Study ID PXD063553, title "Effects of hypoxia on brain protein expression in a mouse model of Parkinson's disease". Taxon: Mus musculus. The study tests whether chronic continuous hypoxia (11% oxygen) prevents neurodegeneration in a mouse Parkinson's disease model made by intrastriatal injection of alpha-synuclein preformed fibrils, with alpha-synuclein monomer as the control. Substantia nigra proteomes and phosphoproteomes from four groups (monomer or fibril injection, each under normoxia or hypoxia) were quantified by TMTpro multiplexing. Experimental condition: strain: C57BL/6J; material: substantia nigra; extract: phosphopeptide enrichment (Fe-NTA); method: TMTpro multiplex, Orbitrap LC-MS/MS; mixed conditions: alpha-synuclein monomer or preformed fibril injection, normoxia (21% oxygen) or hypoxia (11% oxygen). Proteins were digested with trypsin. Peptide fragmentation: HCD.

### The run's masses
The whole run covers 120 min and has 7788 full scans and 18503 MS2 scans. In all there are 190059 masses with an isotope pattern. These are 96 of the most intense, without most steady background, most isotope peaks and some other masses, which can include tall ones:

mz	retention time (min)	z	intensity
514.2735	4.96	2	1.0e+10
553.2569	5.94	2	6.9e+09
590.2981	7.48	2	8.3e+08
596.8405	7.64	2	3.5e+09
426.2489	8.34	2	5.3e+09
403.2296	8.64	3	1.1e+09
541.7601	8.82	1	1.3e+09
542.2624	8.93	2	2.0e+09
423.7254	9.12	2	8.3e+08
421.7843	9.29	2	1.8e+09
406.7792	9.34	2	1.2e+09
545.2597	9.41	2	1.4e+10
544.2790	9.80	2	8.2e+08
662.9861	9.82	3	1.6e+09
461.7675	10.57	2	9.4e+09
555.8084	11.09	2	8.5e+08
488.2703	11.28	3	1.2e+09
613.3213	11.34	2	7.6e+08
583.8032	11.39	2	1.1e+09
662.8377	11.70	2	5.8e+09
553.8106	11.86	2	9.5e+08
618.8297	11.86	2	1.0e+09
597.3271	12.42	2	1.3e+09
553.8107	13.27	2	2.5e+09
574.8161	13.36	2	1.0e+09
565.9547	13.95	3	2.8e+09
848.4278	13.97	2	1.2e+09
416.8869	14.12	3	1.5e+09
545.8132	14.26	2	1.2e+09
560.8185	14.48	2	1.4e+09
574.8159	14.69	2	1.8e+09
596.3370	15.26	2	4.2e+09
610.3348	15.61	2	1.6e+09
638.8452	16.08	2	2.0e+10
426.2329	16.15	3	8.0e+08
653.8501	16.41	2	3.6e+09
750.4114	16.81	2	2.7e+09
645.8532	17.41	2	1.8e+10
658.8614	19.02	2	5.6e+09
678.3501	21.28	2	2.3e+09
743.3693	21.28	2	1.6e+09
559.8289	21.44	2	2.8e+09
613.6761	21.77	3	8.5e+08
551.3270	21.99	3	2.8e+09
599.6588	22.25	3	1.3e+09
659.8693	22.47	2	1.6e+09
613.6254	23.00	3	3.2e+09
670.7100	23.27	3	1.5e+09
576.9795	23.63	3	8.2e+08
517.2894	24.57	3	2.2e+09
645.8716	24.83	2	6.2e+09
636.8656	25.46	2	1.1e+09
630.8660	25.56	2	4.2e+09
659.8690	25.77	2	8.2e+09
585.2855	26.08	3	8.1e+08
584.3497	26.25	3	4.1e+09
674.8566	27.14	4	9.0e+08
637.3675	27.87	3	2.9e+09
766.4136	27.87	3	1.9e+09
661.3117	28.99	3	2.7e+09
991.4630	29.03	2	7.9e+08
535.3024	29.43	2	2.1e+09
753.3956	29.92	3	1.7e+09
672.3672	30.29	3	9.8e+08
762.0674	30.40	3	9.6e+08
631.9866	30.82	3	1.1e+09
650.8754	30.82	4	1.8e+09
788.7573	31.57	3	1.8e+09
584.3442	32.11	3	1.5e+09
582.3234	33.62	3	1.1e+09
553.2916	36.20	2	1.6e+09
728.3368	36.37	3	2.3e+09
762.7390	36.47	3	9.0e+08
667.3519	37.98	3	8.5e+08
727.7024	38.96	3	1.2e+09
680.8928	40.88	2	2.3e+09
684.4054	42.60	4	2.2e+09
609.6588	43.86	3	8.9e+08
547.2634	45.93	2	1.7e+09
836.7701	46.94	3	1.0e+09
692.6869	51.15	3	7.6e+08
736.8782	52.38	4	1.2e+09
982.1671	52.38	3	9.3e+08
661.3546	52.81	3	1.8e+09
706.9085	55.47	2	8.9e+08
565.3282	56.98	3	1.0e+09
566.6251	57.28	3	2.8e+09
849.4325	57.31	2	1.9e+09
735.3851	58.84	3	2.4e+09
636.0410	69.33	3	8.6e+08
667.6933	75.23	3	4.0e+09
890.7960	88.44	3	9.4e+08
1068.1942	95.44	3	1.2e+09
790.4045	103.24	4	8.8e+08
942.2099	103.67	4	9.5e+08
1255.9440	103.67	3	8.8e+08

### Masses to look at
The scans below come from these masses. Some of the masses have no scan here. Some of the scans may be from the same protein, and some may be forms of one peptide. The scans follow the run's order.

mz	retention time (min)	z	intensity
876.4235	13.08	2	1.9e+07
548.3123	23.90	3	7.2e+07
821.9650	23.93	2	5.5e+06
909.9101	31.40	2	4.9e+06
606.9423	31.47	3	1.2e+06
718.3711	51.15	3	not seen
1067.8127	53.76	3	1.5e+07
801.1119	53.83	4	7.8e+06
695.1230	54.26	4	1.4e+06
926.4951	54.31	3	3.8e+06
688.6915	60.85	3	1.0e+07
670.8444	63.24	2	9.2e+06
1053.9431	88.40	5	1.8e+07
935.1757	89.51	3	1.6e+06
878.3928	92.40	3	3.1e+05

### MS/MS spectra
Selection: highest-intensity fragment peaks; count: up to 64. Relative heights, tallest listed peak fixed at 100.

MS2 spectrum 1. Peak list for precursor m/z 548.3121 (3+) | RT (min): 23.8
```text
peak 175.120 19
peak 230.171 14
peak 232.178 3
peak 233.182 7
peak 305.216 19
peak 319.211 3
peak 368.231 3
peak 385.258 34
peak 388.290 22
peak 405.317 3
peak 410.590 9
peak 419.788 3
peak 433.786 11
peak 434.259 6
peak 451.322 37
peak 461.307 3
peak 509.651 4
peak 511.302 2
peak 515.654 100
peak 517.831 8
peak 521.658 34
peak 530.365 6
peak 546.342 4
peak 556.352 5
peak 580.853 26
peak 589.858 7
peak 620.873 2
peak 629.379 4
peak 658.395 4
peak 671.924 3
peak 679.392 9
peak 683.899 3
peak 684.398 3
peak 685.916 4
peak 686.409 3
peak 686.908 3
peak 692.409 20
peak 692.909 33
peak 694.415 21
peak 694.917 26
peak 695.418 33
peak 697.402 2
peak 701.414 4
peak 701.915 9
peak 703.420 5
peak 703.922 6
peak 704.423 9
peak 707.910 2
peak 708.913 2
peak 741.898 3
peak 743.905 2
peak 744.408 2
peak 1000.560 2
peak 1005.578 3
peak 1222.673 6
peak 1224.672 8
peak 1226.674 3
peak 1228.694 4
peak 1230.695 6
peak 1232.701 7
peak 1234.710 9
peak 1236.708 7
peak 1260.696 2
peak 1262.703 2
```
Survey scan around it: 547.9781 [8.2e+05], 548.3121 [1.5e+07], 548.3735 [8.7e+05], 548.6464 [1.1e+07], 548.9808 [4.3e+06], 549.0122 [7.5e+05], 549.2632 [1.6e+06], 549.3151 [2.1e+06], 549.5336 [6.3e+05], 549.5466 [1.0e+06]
Potential peptides:
#1 [+304.2071]-EK[+304.2071]PAGS[+79.9663]PIR 99%
Assigned peaks:
515.654 parent-H3PO4^3+
385.258 y3
580.853 b6-H3PO4^2+
305.216 intact tag
175.120 y1
433.786 b2^2+
679.392 y7-H3PO4
517.831 b4^2+
434.259 b1
556.352 y8-H3PO4^2+
629.379 b7-H3PO4^2+
546.342 b5^2+
685.916 b8-H3PO4^2+
368.231 y3-NH3
511.302 y5-H3PO4

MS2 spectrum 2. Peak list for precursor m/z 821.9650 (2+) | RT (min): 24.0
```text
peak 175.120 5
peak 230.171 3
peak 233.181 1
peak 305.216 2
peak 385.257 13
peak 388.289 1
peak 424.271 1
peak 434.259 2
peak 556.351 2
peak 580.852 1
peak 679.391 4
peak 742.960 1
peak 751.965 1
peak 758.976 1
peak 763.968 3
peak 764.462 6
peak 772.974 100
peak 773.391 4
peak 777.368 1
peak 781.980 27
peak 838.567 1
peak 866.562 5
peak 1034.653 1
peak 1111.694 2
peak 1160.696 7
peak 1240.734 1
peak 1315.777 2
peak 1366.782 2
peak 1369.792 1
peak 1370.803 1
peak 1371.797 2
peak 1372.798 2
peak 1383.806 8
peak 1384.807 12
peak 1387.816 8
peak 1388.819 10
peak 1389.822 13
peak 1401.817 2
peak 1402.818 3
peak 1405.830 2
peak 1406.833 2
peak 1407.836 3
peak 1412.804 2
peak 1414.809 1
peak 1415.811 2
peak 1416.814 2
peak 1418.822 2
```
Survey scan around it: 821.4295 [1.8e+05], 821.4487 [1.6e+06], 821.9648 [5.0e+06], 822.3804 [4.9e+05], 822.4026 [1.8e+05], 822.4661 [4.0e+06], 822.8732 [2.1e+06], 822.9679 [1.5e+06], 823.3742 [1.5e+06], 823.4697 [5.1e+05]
Same neutral mass as scan 1, in a different charge state and at about the same time. Recurring here: that scan's b1, y1 and y3.
Potential peptides:
#1 [+304.2071]-EK[+304.2071]PAGS[+79.9663]PIR 99%
Assigned peaks:
772.974 parent-H3PO4^2+
385.257 y3
1160.696 b6-H3PO4
175.120 y1
866.562 b2
679.391 y7-H3PO4
434.259 b1
1111.694 y8-H3PO4
305.216 intact tag
556.351 y8-H3PO4^2+
777.368 y7
838.567 a2
580.852 b6-H3PO4^2+
1034.653 b4

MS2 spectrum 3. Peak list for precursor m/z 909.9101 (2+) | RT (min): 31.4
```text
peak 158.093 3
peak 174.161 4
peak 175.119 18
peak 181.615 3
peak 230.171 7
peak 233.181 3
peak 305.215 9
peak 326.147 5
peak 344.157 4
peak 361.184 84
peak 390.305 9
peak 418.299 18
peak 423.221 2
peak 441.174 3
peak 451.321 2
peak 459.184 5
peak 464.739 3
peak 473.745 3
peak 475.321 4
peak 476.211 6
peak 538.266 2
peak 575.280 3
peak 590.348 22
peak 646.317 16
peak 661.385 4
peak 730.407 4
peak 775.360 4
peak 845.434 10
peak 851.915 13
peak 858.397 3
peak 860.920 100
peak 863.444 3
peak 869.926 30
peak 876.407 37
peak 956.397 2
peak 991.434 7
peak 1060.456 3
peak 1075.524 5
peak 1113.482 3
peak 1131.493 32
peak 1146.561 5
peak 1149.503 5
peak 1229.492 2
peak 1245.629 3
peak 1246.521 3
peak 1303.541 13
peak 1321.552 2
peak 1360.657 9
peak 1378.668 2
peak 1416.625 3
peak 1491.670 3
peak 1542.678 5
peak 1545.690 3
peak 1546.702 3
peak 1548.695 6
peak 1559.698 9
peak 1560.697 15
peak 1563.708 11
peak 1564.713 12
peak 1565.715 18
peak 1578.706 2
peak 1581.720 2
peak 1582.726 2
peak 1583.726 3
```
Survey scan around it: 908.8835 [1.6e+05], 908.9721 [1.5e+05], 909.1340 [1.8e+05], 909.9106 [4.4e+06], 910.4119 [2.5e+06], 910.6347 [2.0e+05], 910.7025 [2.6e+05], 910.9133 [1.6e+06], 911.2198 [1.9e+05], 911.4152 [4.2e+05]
Potential peptides:
#1 [+304.2071]-LGDAS[+79.9663]DTEAVDGER 99%
Assigned peaks:
860.920 parent-H3PO4^2+
361.184 y3
876.407 y8
1131.493 y11-H3PO4
590.348 b3
418.299 b1
175.119 y1
646.317 y6
1303.541 y13-H3PO4
845.434 b6-H3PO4
305.215 intact tag
1360.657 b11-H3PO4
390.305 a1
991.434 y9
476.211 y4
1075.524 b8-H3PO4
1146.561 b9-H3PO4
459.184 y4-NH3
661.385 b4
730.407 b5-H3PO4
475.321 b2
344.157 y3-NH3
775.360 y7
575.280 y5
858.397 y8-H2O
1060.456 y10-H3PO4
1246.521 y12-H3PO4
1245.629 b10-H3PO4
158.093 y1-NH3

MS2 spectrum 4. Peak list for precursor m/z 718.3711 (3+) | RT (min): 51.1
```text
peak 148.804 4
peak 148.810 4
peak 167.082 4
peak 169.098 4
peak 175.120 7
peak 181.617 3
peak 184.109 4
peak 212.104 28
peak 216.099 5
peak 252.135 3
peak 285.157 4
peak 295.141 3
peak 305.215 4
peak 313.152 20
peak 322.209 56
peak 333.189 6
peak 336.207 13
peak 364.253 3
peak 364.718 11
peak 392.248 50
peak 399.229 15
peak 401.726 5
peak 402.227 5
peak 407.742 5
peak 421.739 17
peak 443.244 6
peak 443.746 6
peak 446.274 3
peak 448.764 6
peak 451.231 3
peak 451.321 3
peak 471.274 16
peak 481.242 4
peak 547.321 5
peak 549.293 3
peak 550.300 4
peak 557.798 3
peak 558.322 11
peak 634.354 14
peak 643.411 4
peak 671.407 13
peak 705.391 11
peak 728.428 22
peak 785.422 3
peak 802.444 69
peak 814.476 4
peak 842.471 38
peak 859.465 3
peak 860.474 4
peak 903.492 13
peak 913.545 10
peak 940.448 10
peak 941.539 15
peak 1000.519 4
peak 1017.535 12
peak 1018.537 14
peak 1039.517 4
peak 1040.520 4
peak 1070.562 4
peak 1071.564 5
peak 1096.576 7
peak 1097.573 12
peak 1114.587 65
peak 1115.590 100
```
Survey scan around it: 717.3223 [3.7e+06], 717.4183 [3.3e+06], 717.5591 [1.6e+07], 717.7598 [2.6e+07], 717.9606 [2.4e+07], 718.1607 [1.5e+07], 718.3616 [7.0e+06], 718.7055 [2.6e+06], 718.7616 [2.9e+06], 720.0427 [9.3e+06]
Potential peptides:
#1 [+304.2071]-SPS[+79.9663]LGNVPNTPASTISAR 95%
Assigned peaks:
802.444 y8
1114.587 y11
392.248 b1
842.471 b6-H3PO4
212.104 int PN
728.428 b5-H3PO4
313.152 int PNT
941.539 b7-H3PO4
1018.537 y10 M+1
634.354 y6
671.407 b4-H3PO4
903.492 y9
1017.535 y10
705.391 y7
558.322 b3-H3PO4
940.448 b6
175.120 y1
1096.576 y11-H2O
443.746 y9-H2O^2+ M+1
333.189 y3
443.244 y9-H2O^2+
402.227 y8^2+ M+1
401.726 y8^2+
547.321 y5
216.099 int NT
169.098 int PA
184.109 int PN-CO
1040.520 b7 M+1
1039.517 b7
481.242 int PNTPA
305.215 intact tag
285.157 int LGN
446.274 y4
557.798 y11^2+
364.253 a1
785.422 y8-NH3
295.141 int PNT-H2O

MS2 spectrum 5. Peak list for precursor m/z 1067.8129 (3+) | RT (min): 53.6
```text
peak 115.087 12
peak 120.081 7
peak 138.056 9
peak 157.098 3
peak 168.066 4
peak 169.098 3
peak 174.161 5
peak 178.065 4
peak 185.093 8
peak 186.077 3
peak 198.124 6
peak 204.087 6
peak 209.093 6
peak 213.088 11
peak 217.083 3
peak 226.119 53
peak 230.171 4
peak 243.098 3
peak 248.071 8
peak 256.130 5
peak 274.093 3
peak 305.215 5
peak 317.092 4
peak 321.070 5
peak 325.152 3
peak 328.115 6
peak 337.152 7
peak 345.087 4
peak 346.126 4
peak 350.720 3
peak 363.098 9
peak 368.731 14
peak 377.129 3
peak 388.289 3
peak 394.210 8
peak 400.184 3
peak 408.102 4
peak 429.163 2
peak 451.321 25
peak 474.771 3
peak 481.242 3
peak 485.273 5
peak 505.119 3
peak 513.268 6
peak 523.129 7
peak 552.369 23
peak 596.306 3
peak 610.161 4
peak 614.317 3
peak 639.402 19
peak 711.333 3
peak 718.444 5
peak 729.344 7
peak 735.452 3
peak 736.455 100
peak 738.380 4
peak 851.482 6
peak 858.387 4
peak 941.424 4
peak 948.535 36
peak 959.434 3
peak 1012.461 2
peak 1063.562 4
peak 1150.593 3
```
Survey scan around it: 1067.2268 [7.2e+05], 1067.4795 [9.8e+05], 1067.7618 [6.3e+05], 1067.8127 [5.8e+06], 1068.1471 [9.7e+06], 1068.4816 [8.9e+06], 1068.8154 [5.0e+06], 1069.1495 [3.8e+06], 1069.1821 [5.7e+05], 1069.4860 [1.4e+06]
Potential peptides:
#1 [+42.0106]-AEPQPASSGLTDETAFSC[+57.0215]C[+57.0215]SDPDPSTK[+304.2071] 90%
Assigned peaks:
736.455 y4
226.119 int PQ
948.535 y6
451.321 y1
552.369 y2
639.402 y3
368.731 y4^2+
213.088 int DP
363.098 int C[+57.0215]SD
248.071 int SC[+57.0215]
394.210 int PQPA
185.093 int PS
120.081 immonium F
523.129 int C[+57.0215]C[+57.0215]SD
198.124 int PQ-CO
851.482 y5
513.268 int PASSGL
328.115 int DPD
256.130 int PAS
305.215 intact tag
718.444 y4-H2O
321.070 int C[+57.0215]C[+57.0215]
408.102 int SC[+57.0215]C[+57.0215]
345.087 int C[+57.0215]SD-H2O
1063.562 y7
346.126 int TDE
169.098 int PA
481.242 int PQPAS
243.098 b2
474.771 y6^2+
1150.593 y8
157.098 int PS-CO
400.184 int PASSG
217.083 int TD

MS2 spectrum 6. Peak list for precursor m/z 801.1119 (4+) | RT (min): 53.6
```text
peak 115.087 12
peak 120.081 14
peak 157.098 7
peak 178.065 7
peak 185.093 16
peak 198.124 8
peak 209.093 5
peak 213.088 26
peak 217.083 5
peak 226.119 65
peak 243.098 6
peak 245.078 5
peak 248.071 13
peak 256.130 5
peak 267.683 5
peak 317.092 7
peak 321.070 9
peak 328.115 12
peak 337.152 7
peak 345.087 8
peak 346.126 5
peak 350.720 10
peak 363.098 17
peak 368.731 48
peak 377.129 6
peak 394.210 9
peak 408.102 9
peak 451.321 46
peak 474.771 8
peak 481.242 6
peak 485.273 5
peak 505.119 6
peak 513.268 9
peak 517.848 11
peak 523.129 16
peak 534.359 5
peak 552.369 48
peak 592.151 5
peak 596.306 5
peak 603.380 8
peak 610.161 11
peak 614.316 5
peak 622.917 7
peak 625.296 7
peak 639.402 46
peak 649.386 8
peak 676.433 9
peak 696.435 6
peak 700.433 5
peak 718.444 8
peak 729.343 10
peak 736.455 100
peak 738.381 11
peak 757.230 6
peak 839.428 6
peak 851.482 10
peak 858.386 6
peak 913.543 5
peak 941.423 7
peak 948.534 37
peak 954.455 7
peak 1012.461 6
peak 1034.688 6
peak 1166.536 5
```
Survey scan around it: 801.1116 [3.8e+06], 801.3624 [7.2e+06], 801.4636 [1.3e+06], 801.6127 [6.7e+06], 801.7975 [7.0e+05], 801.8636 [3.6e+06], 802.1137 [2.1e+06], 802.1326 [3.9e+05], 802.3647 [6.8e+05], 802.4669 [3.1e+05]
The same neutral mass as scan 5, at another charge and at about the same time. Shared peaks include that scan's y1, y2, y3, y4, y4^2+, y5, y6 and y6^2+.
Potential peptides:
#1 [+42.0106]-AEPQPASSGLTDETAFSC[+57.0215]C[+57.0215]SDPDPSTK[+304.2071] 90%
Assigned peaks:
736.455 y4
226.119 int PQ
368.731 y4^2+
552.369 y2
639.402 y3
451.321 y1
948.534 y6
213.088 int DP
363.098 int C[+57.0215]SD
185.093 int PS
523.129 int C[+57.0215]C[+57.0215]SD
120.081 immonium F
248.071 int SC[+57.0215]
328.115 int DPD
851.482 y5
394.210 int PQPA
321.070 int C[+57.0215]C[+57.0215]
408.102 int SC[+57.0215]C[+57.0215]
513.268 int PASSGL
718.444 y4-H2O
345.087 int C[+57.0215]SD-H2O
198.124 int PQ-CO
474.771 y6^2+
157.098 int PS-CO
481.242 int PQPAS
243.098 b2
217.083 int TD
346.126 int TDE
267.683 y2-H2O^2+
256.130 int PAS
245.078 int DE
534.359 y2-H2O

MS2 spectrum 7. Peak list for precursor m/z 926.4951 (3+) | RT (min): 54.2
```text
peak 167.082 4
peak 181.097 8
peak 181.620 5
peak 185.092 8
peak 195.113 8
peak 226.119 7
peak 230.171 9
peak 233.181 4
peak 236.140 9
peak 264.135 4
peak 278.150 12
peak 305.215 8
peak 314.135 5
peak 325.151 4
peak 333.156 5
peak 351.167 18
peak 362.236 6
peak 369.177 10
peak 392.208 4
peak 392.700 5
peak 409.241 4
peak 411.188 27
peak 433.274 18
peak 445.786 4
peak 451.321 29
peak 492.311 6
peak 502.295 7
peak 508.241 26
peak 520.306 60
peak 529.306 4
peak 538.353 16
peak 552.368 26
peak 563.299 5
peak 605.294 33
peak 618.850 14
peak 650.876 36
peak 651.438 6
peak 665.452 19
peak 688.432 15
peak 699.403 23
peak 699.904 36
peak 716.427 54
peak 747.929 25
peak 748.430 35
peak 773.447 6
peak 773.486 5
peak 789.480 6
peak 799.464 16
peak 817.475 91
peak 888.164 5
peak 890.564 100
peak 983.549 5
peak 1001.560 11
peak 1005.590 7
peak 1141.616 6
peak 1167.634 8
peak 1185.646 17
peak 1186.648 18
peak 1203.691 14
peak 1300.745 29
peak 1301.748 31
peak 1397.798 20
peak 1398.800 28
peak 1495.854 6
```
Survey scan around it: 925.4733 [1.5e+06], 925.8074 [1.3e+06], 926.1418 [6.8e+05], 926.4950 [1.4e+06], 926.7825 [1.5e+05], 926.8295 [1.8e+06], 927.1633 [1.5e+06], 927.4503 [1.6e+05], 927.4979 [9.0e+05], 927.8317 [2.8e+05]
Potential peptides:
#1 [+304.2071]-GASPVTPSTT[+79.9663]PPPPTDPQLTK[+304.2071] 70%
#2 [+304.2071]-GASPVTPST[+79.9663]TPPPPTDPQLTK[+304.2071] 20%
#3 [+304.2071]-GASPVTPS[+79.9663]TTPPPPTDPQLTK[+304.2071] 5%
Too few site-determining ions to place the modification firmly.
Assigned peaks, taking the likeliest candidate:
890.564 y5
817.475 b6
520.306 b3
716.427 b5
650.876 y9^2+
699.904 y10^2+ M+1
748.430 y11^2+ M+1
605.294 int PPPPTD
1301.748 y9 M+1
1300.745 y9
451.321 y1
1398.800 y10 M+1
411.188 int PPTD
508.241 int PPPTD
552.368 y2
747.929 y11^2+
699.403 y10^2+
1397.798 y10
665.452 y3
1186.648 b10-H3PO4 M+1
433.274 b2
1185.646 b10-H3PO4
799.464 b6-H2O
688.432 a5
1203.691 y8
1001.560 b8
195.113 int PP
185.092 int SP
305.215 intact tag
226.119 int PQ
1005.590 y6
502.295 b3-H2O
492.311 a3
789.480 a6
362.236 b1
983.549 b8-H2O
314.135 int PTD
445.786 y5^2+
167.082 int SP-H2O

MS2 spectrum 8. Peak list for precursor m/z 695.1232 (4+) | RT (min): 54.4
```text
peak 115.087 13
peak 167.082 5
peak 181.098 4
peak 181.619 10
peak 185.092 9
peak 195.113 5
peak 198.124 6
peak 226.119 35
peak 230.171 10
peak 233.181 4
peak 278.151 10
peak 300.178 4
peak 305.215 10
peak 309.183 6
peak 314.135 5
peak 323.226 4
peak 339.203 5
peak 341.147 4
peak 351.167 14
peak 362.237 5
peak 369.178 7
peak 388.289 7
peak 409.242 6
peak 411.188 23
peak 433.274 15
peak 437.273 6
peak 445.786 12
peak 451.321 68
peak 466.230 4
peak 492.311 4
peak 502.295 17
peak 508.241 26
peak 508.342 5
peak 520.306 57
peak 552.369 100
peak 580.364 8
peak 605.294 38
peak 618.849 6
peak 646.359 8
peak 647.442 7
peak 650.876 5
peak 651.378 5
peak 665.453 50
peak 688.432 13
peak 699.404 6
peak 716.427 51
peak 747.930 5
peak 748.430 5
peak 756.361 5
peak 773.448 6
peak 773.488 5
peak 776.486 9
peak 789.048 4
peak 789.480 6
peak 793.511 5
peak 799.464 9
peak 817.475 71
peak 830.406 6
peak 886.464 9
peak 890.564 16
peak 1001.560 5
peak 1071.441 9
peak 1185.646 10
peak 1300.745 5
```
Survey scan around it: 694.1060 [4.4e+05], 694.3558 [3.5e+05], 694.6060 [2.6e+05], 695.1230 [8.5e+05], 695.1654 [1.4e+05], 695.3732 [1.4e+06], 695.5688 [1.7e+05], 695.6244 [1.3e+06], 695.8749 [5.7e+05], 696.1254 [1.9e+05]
Potential peptides:
#1 [+304.2071]-GASPVTPSTT[+79.9663]PPPPTDPQLTK[+304.2071] 70%
#2 [+304.2071]-GASPVTPST[+79.9663]TPPPPTDPQLTK[+304.2071] 20%
#3 [+304.2071]-GASPVTPS[+79.9663]TTPPPPTDPQLTK[+304.2071] 5%
Too few site-determining ions to place the modification firmly.
Assigned peaks, taking the likeliest candidate:
552.369 y2
817.475 b6
451.321 y1
520.306 b3
716.427 b5
665.453 y3
605.294 int PPPPTD
226.119 int PQ
508.241 int PPPTD
411.188 int PPTD
502.295 b3-H2O
890.564 y5
433.274 b2
688.432 a5
445.786 y5^2+
305.215 intact tag
1185.646 b10-H3PO4
799.464 b6-H2O
185.092 int SP
776.486 y4-NH3
647.442 y3-H2O
437.273 y5-NH3^2+
198.124 int PQ-CO
789.480 a6
699.404 y10^2+
748.430 y11^2+ M+1
651.378 y9^2+ M+1
793.511 y4
195.113 int PP
1001.560 b8
1300.745 y9
650.876 y9^2+
314.135 int PTD
362.237 b1
167.082 int SP-H2O
747.930 y11^2+
339.203 int PQL
341.147 int DPQ
492.311 a3

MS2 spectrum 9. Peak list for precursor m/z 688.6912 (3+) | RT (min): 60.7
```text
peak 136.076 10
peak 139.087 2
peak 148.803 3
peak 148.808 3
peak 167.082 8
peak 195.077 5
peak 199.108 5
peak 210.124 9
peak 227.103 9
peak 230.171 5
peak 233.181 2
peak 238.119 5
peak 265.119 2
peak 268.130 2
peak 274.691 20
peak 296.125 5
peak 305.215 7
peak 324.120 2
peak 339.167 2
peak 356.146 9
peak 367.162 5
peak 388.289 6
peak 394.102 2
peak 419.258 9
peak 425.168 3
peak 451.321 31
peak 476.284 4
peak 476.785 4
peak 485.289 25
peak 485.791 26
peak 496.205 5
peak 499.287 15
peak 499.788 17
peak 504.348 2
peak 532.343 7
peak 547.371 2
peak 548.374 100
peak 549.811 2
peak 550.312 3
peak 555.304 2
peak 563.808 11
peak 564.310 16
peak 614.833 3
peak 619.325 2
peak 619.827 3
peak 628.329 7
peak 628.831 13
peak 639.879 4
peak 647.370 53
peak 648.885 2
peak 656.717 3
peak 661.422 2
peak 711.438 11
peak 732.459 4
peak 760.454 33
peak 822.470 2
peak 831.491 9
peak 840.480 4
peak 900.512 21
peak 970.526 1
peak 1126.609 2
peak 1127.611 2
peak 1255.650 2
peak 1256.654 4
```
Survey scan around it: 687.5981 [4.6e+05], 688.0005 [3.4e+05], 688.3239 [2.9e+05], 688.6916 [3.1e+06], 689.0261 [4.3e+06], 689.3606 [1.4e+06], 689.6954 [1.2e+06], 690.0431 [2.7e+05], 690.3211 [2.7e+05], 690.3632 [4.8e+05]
Potential peptides:
#1 [+304.2071]-NLDLAS[+79.9663]PEEYPK[+304.2071] 99%
Assigned peaks:
548.374 y2
647.370 b3
760.454 b4
451.321 y1
900.512 b6-H3PO4
274.691 y2^2+
711.438 y3
136.076 immonium Y
227.103 int PE
831.491 b5
356.146 int PEE
419.258 b1
305.215 intact tag
532.343 b2
199.108 int PE-CO
732.459 a4
840.480 y4
1255.650 b9-H3PO4
504.348 a2
822.470 y4-H2O
394.102 int S[+79.9663]PE
1126.609 b8-H3PO4

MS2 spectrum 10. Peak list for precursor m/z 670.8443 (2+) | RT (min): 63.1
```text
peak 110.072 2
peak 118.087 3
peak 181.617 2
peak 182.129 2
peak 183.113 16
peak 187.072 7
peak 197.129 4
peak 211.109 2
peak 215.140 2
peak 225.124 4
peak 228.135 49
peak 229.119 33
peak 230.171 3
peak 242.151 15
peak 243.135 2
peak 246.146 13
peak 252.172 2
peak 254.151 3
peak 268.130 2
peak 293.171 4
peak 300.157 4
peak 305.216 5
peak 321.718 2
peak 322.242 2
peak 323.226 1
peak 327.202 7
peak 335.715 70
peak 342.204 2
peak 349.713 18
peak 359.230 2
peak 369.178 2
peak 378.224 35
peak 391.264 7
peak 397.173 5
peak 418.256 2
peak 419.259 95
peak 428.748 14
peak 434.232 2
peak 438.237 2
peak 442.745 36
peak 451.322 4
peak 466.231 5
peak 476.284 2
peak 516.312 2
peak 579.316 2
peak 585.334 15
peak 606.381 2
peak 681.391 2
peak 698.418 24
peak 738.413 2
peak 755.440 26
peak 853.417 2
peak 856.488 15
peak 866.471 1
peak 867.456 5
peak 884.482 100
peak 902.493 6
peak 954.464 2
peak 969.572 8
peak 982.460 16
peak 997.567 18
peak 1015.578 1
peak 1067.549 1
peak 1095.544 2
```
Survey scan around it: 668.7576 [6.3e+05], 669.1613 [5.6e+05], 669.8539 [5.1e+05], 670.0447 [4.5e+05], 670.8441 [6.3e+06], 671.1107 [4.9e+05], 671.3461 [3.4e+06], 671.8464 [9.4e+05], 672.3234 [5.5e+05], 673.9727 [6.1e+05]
Potential peptides:
#1 [+304.2071]-NPS[+79.9663]LGEIQV 99%
Assigned peaks:
884.482 b6-H3PO4
419.259 b1
228.135 y2-H2O
229.119 y2-NH3
755.440 b5-H3PO4
698.418 b4-H3PO4
997.567 b7-H3PO4
982.460 b6
585.334 b3-H3PO4
242.151 int IQ
246.146 y2
187.072 int GE
391.264 a1
305.216 intact tag
300.157 int LGE
225.124 int EI-H2O
118.087 y1
516.312 b2
359.230 y3
954.464 a6
1095.544 b7
853.417 b5
342.204 y3-NH3
215.140 int EI-CO
243.135 int EI
1067.549 a7

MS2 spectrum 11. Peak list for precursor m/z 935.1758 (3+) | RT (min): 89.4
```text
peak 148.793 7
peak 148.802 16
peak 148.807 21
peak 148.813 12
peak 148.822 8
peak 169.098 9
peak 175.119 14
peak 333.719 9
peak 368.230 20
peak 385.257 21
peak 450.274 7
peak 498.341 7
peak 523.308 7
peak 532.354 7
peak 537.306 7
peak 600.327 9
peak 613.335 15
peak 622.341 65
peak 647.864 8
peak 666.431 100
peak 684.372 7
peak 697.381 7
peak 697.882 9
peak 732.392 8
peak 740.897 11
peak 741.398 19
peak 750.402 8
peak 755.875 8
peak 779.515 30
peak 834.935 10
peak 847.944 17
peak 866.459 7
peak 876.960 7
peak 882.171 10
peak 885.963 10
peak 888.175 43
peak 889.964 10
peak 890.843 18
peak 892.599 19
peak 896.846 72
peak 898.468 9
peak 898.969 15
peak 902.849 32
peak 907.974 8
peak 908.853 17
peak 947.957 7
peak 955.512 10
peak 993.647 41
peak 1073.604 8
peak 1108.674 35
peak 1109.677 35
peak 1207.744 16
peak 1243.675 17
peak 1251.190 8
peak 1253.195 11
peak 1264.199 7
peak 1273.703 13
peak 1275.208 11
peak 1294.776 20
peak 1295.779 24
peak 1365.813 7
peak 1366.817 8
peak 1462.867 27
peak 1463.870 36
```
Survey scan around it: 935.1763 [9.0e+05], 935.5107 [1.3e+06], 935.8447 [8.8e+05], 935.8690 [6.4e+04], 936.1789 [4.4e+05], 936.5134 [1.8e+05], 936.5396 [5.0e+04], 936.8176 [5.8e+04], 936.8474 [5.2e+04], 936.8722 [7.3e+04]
Potential peptides:
#1 [+304.2071]-ARPAAQSSTS[+79.9663]PASVDTLLPALPLR 90%
#2 [+304.2071]-ARPAAQSST[+79.9663]SPASVDTLLPALPLR 5%
Too few site-determining ions to place the modification firmly.
Assigned peaks, taking the likeliest candidate:
666.431 y6
622.341 b10-H3PO4^2+
993.647 y9
1463.870 y14 M+1
1109.677 y10 M+1
1108.674 y10
779.515 y7
1462.867 y14
1295.779 y12 M+1
385.257 y3
368.230 y3-NH3
1294.776 y12
892.599 y8
1243.675 b10-H3PO4
1207.744 y11
175.119 y1
169.098 int PA
333.719 y6^2+
1366.817 y13 M+1
1073.604 b8
537.306 b8^2+
947.957 b16-NH3^2+
498.341 y4
532.354 b2
1365.813 y13
450.274 b6^2+

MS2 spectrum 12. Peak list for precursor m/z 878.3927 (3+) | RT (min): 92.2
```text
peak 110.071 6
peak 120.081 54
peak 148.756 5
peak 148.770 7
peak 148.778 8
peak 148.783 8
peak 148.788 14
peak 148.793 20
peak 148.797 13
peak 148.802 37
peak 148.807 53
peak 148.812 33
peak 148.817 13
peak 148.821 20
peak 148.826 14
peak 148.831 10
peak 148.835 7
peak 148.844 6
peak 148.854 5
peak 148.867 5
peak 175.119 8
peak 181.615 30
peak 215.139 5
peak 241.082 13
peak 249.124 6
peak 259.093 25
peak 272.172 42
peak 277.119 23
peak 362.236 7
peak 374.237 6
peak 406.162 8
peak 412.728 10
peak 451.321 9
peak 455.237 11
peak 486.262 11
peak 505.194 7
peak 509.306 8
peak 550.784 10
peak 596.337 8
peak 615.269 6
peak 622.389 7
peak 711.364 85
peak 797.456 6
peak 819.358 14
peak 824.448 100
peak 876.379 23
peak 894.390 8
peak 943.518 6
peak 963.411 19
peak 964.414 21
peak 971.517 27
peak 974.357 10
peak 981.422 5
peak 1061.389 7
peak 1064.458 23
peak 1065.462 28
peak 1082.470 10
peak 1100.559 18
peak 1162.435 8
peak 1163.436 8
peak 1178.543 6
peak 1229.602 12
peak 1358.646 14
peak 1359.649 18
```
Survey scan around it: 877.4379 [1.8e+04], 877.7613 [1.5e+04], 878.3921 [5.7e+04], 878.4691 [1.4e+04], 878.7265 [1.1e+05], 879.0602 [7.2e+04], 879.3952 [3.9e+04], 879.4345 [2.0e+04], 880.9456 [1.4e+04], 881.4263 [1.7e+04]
Potential peptides:
#1 [+304.2071]-GFSDIFEEEITSGGFC[+57.0215]GGS[+79.9663]PR 99%
Assigned peaks:
824.448 b5
711.364 b4
120.081 immonium F
272.172 y2
1065.462 y11-H3PO4 M+1
971.517 b6
259.093 int EE
876.379 y9-H3PO4
1064.458 y11-H3PO4
277.119 int FE
964.414 y10-H3PO4 M+1
963.411 y10-H3PO4
1359.649 b9 M+1
1100.559 b7
1358.646 b9
819.358 y8-H3PO4
241.082 int EE-H2O
1229.602 b8
455.237 y5-H3PO4
974.357 y9
406.162 int FEE
509.306 b2
1163.436 y11 M+1
175.119 y1
1162.435 y11
596.337 b3
362.236 b1
1061.389 y10
943.518 a6
249.124 int FE-CO
615.269 y6-H3PO4
215.139 int IT

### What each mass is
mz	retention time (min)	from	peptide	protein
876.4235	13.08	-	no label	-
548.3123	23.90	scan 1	[+304.2071]-EK[+304.2071]PAGS[+79.9663]PIR	Madd
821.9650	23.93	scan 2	[+304.2071]-EK[+304.2071]PAGS[+79.9663]PIR	Madd
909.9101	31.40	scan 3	[+304.2071]-LGDAS[+79.9663]DTEAVDGER	Cep170b
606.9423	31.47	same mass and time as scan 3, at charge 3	[+304.2071]-LGDAS[+79.9663]DTEAVDGER	Cep170b
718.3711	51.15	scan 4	[+304.2071]-SPS[+79.9663]LGNVPNTPASTISAR	Cep170b
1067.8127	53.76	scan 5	[+42.0106]-AEPQPASSGLTDETAFSC[+57.0215]C[+57.0215]SDPDPSTK[+304.2071]	Glo1
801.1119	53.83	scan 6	[+42.0106]-AEPQPASSGLTDETAFSC[+57.0215]C[+57.0215]SDPDPSTK[+304.2071]	Glo1
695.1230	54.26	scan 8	[+304.2071]-GASPVTPSTT[+79.9663]PPPPTDPQLTK[+304.2071] (site uncertain)	Cep170b
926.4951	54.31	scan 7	[+304.2071]-GASPVTPSTT[+79.9663]PPPPTDPQLTK[+304.2071] (site uncertain)	Cep170b
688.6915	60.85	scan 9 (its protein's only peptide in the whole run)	[+304.2071]-NLDLAS[+79.9663]PEEYPK[+304.2071]	Pals1 (rests on one peptide)
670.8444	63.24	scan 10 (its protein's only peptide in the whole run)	[+304.2071]-NPS[+79.9663]LGEIQV	Ntsr2 (rests on one peptide)
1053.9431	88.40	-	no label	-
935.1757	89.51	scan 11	[+304.2071]-ARPAAQSSTS[+79.9663]PASVDTLLPALPLR (site uncertain)	Cep170b
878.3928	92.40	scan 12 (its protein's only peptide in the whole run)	[+304.2071]-GFSDIFEEEITSGGFC[+57.0215]GGS[+79.9663]PR	Dennd1b (rests on one peptide)

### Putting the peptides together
- Scans 3, 4, 7, 8 and 11: 4 peptides of Centrosomal protein of 170 kDa protein B (Cep170b, Q80U49). These scans cover residues 532-552, 1118-1131, 1347-1364 and 1524-1547 of its 1574 residues.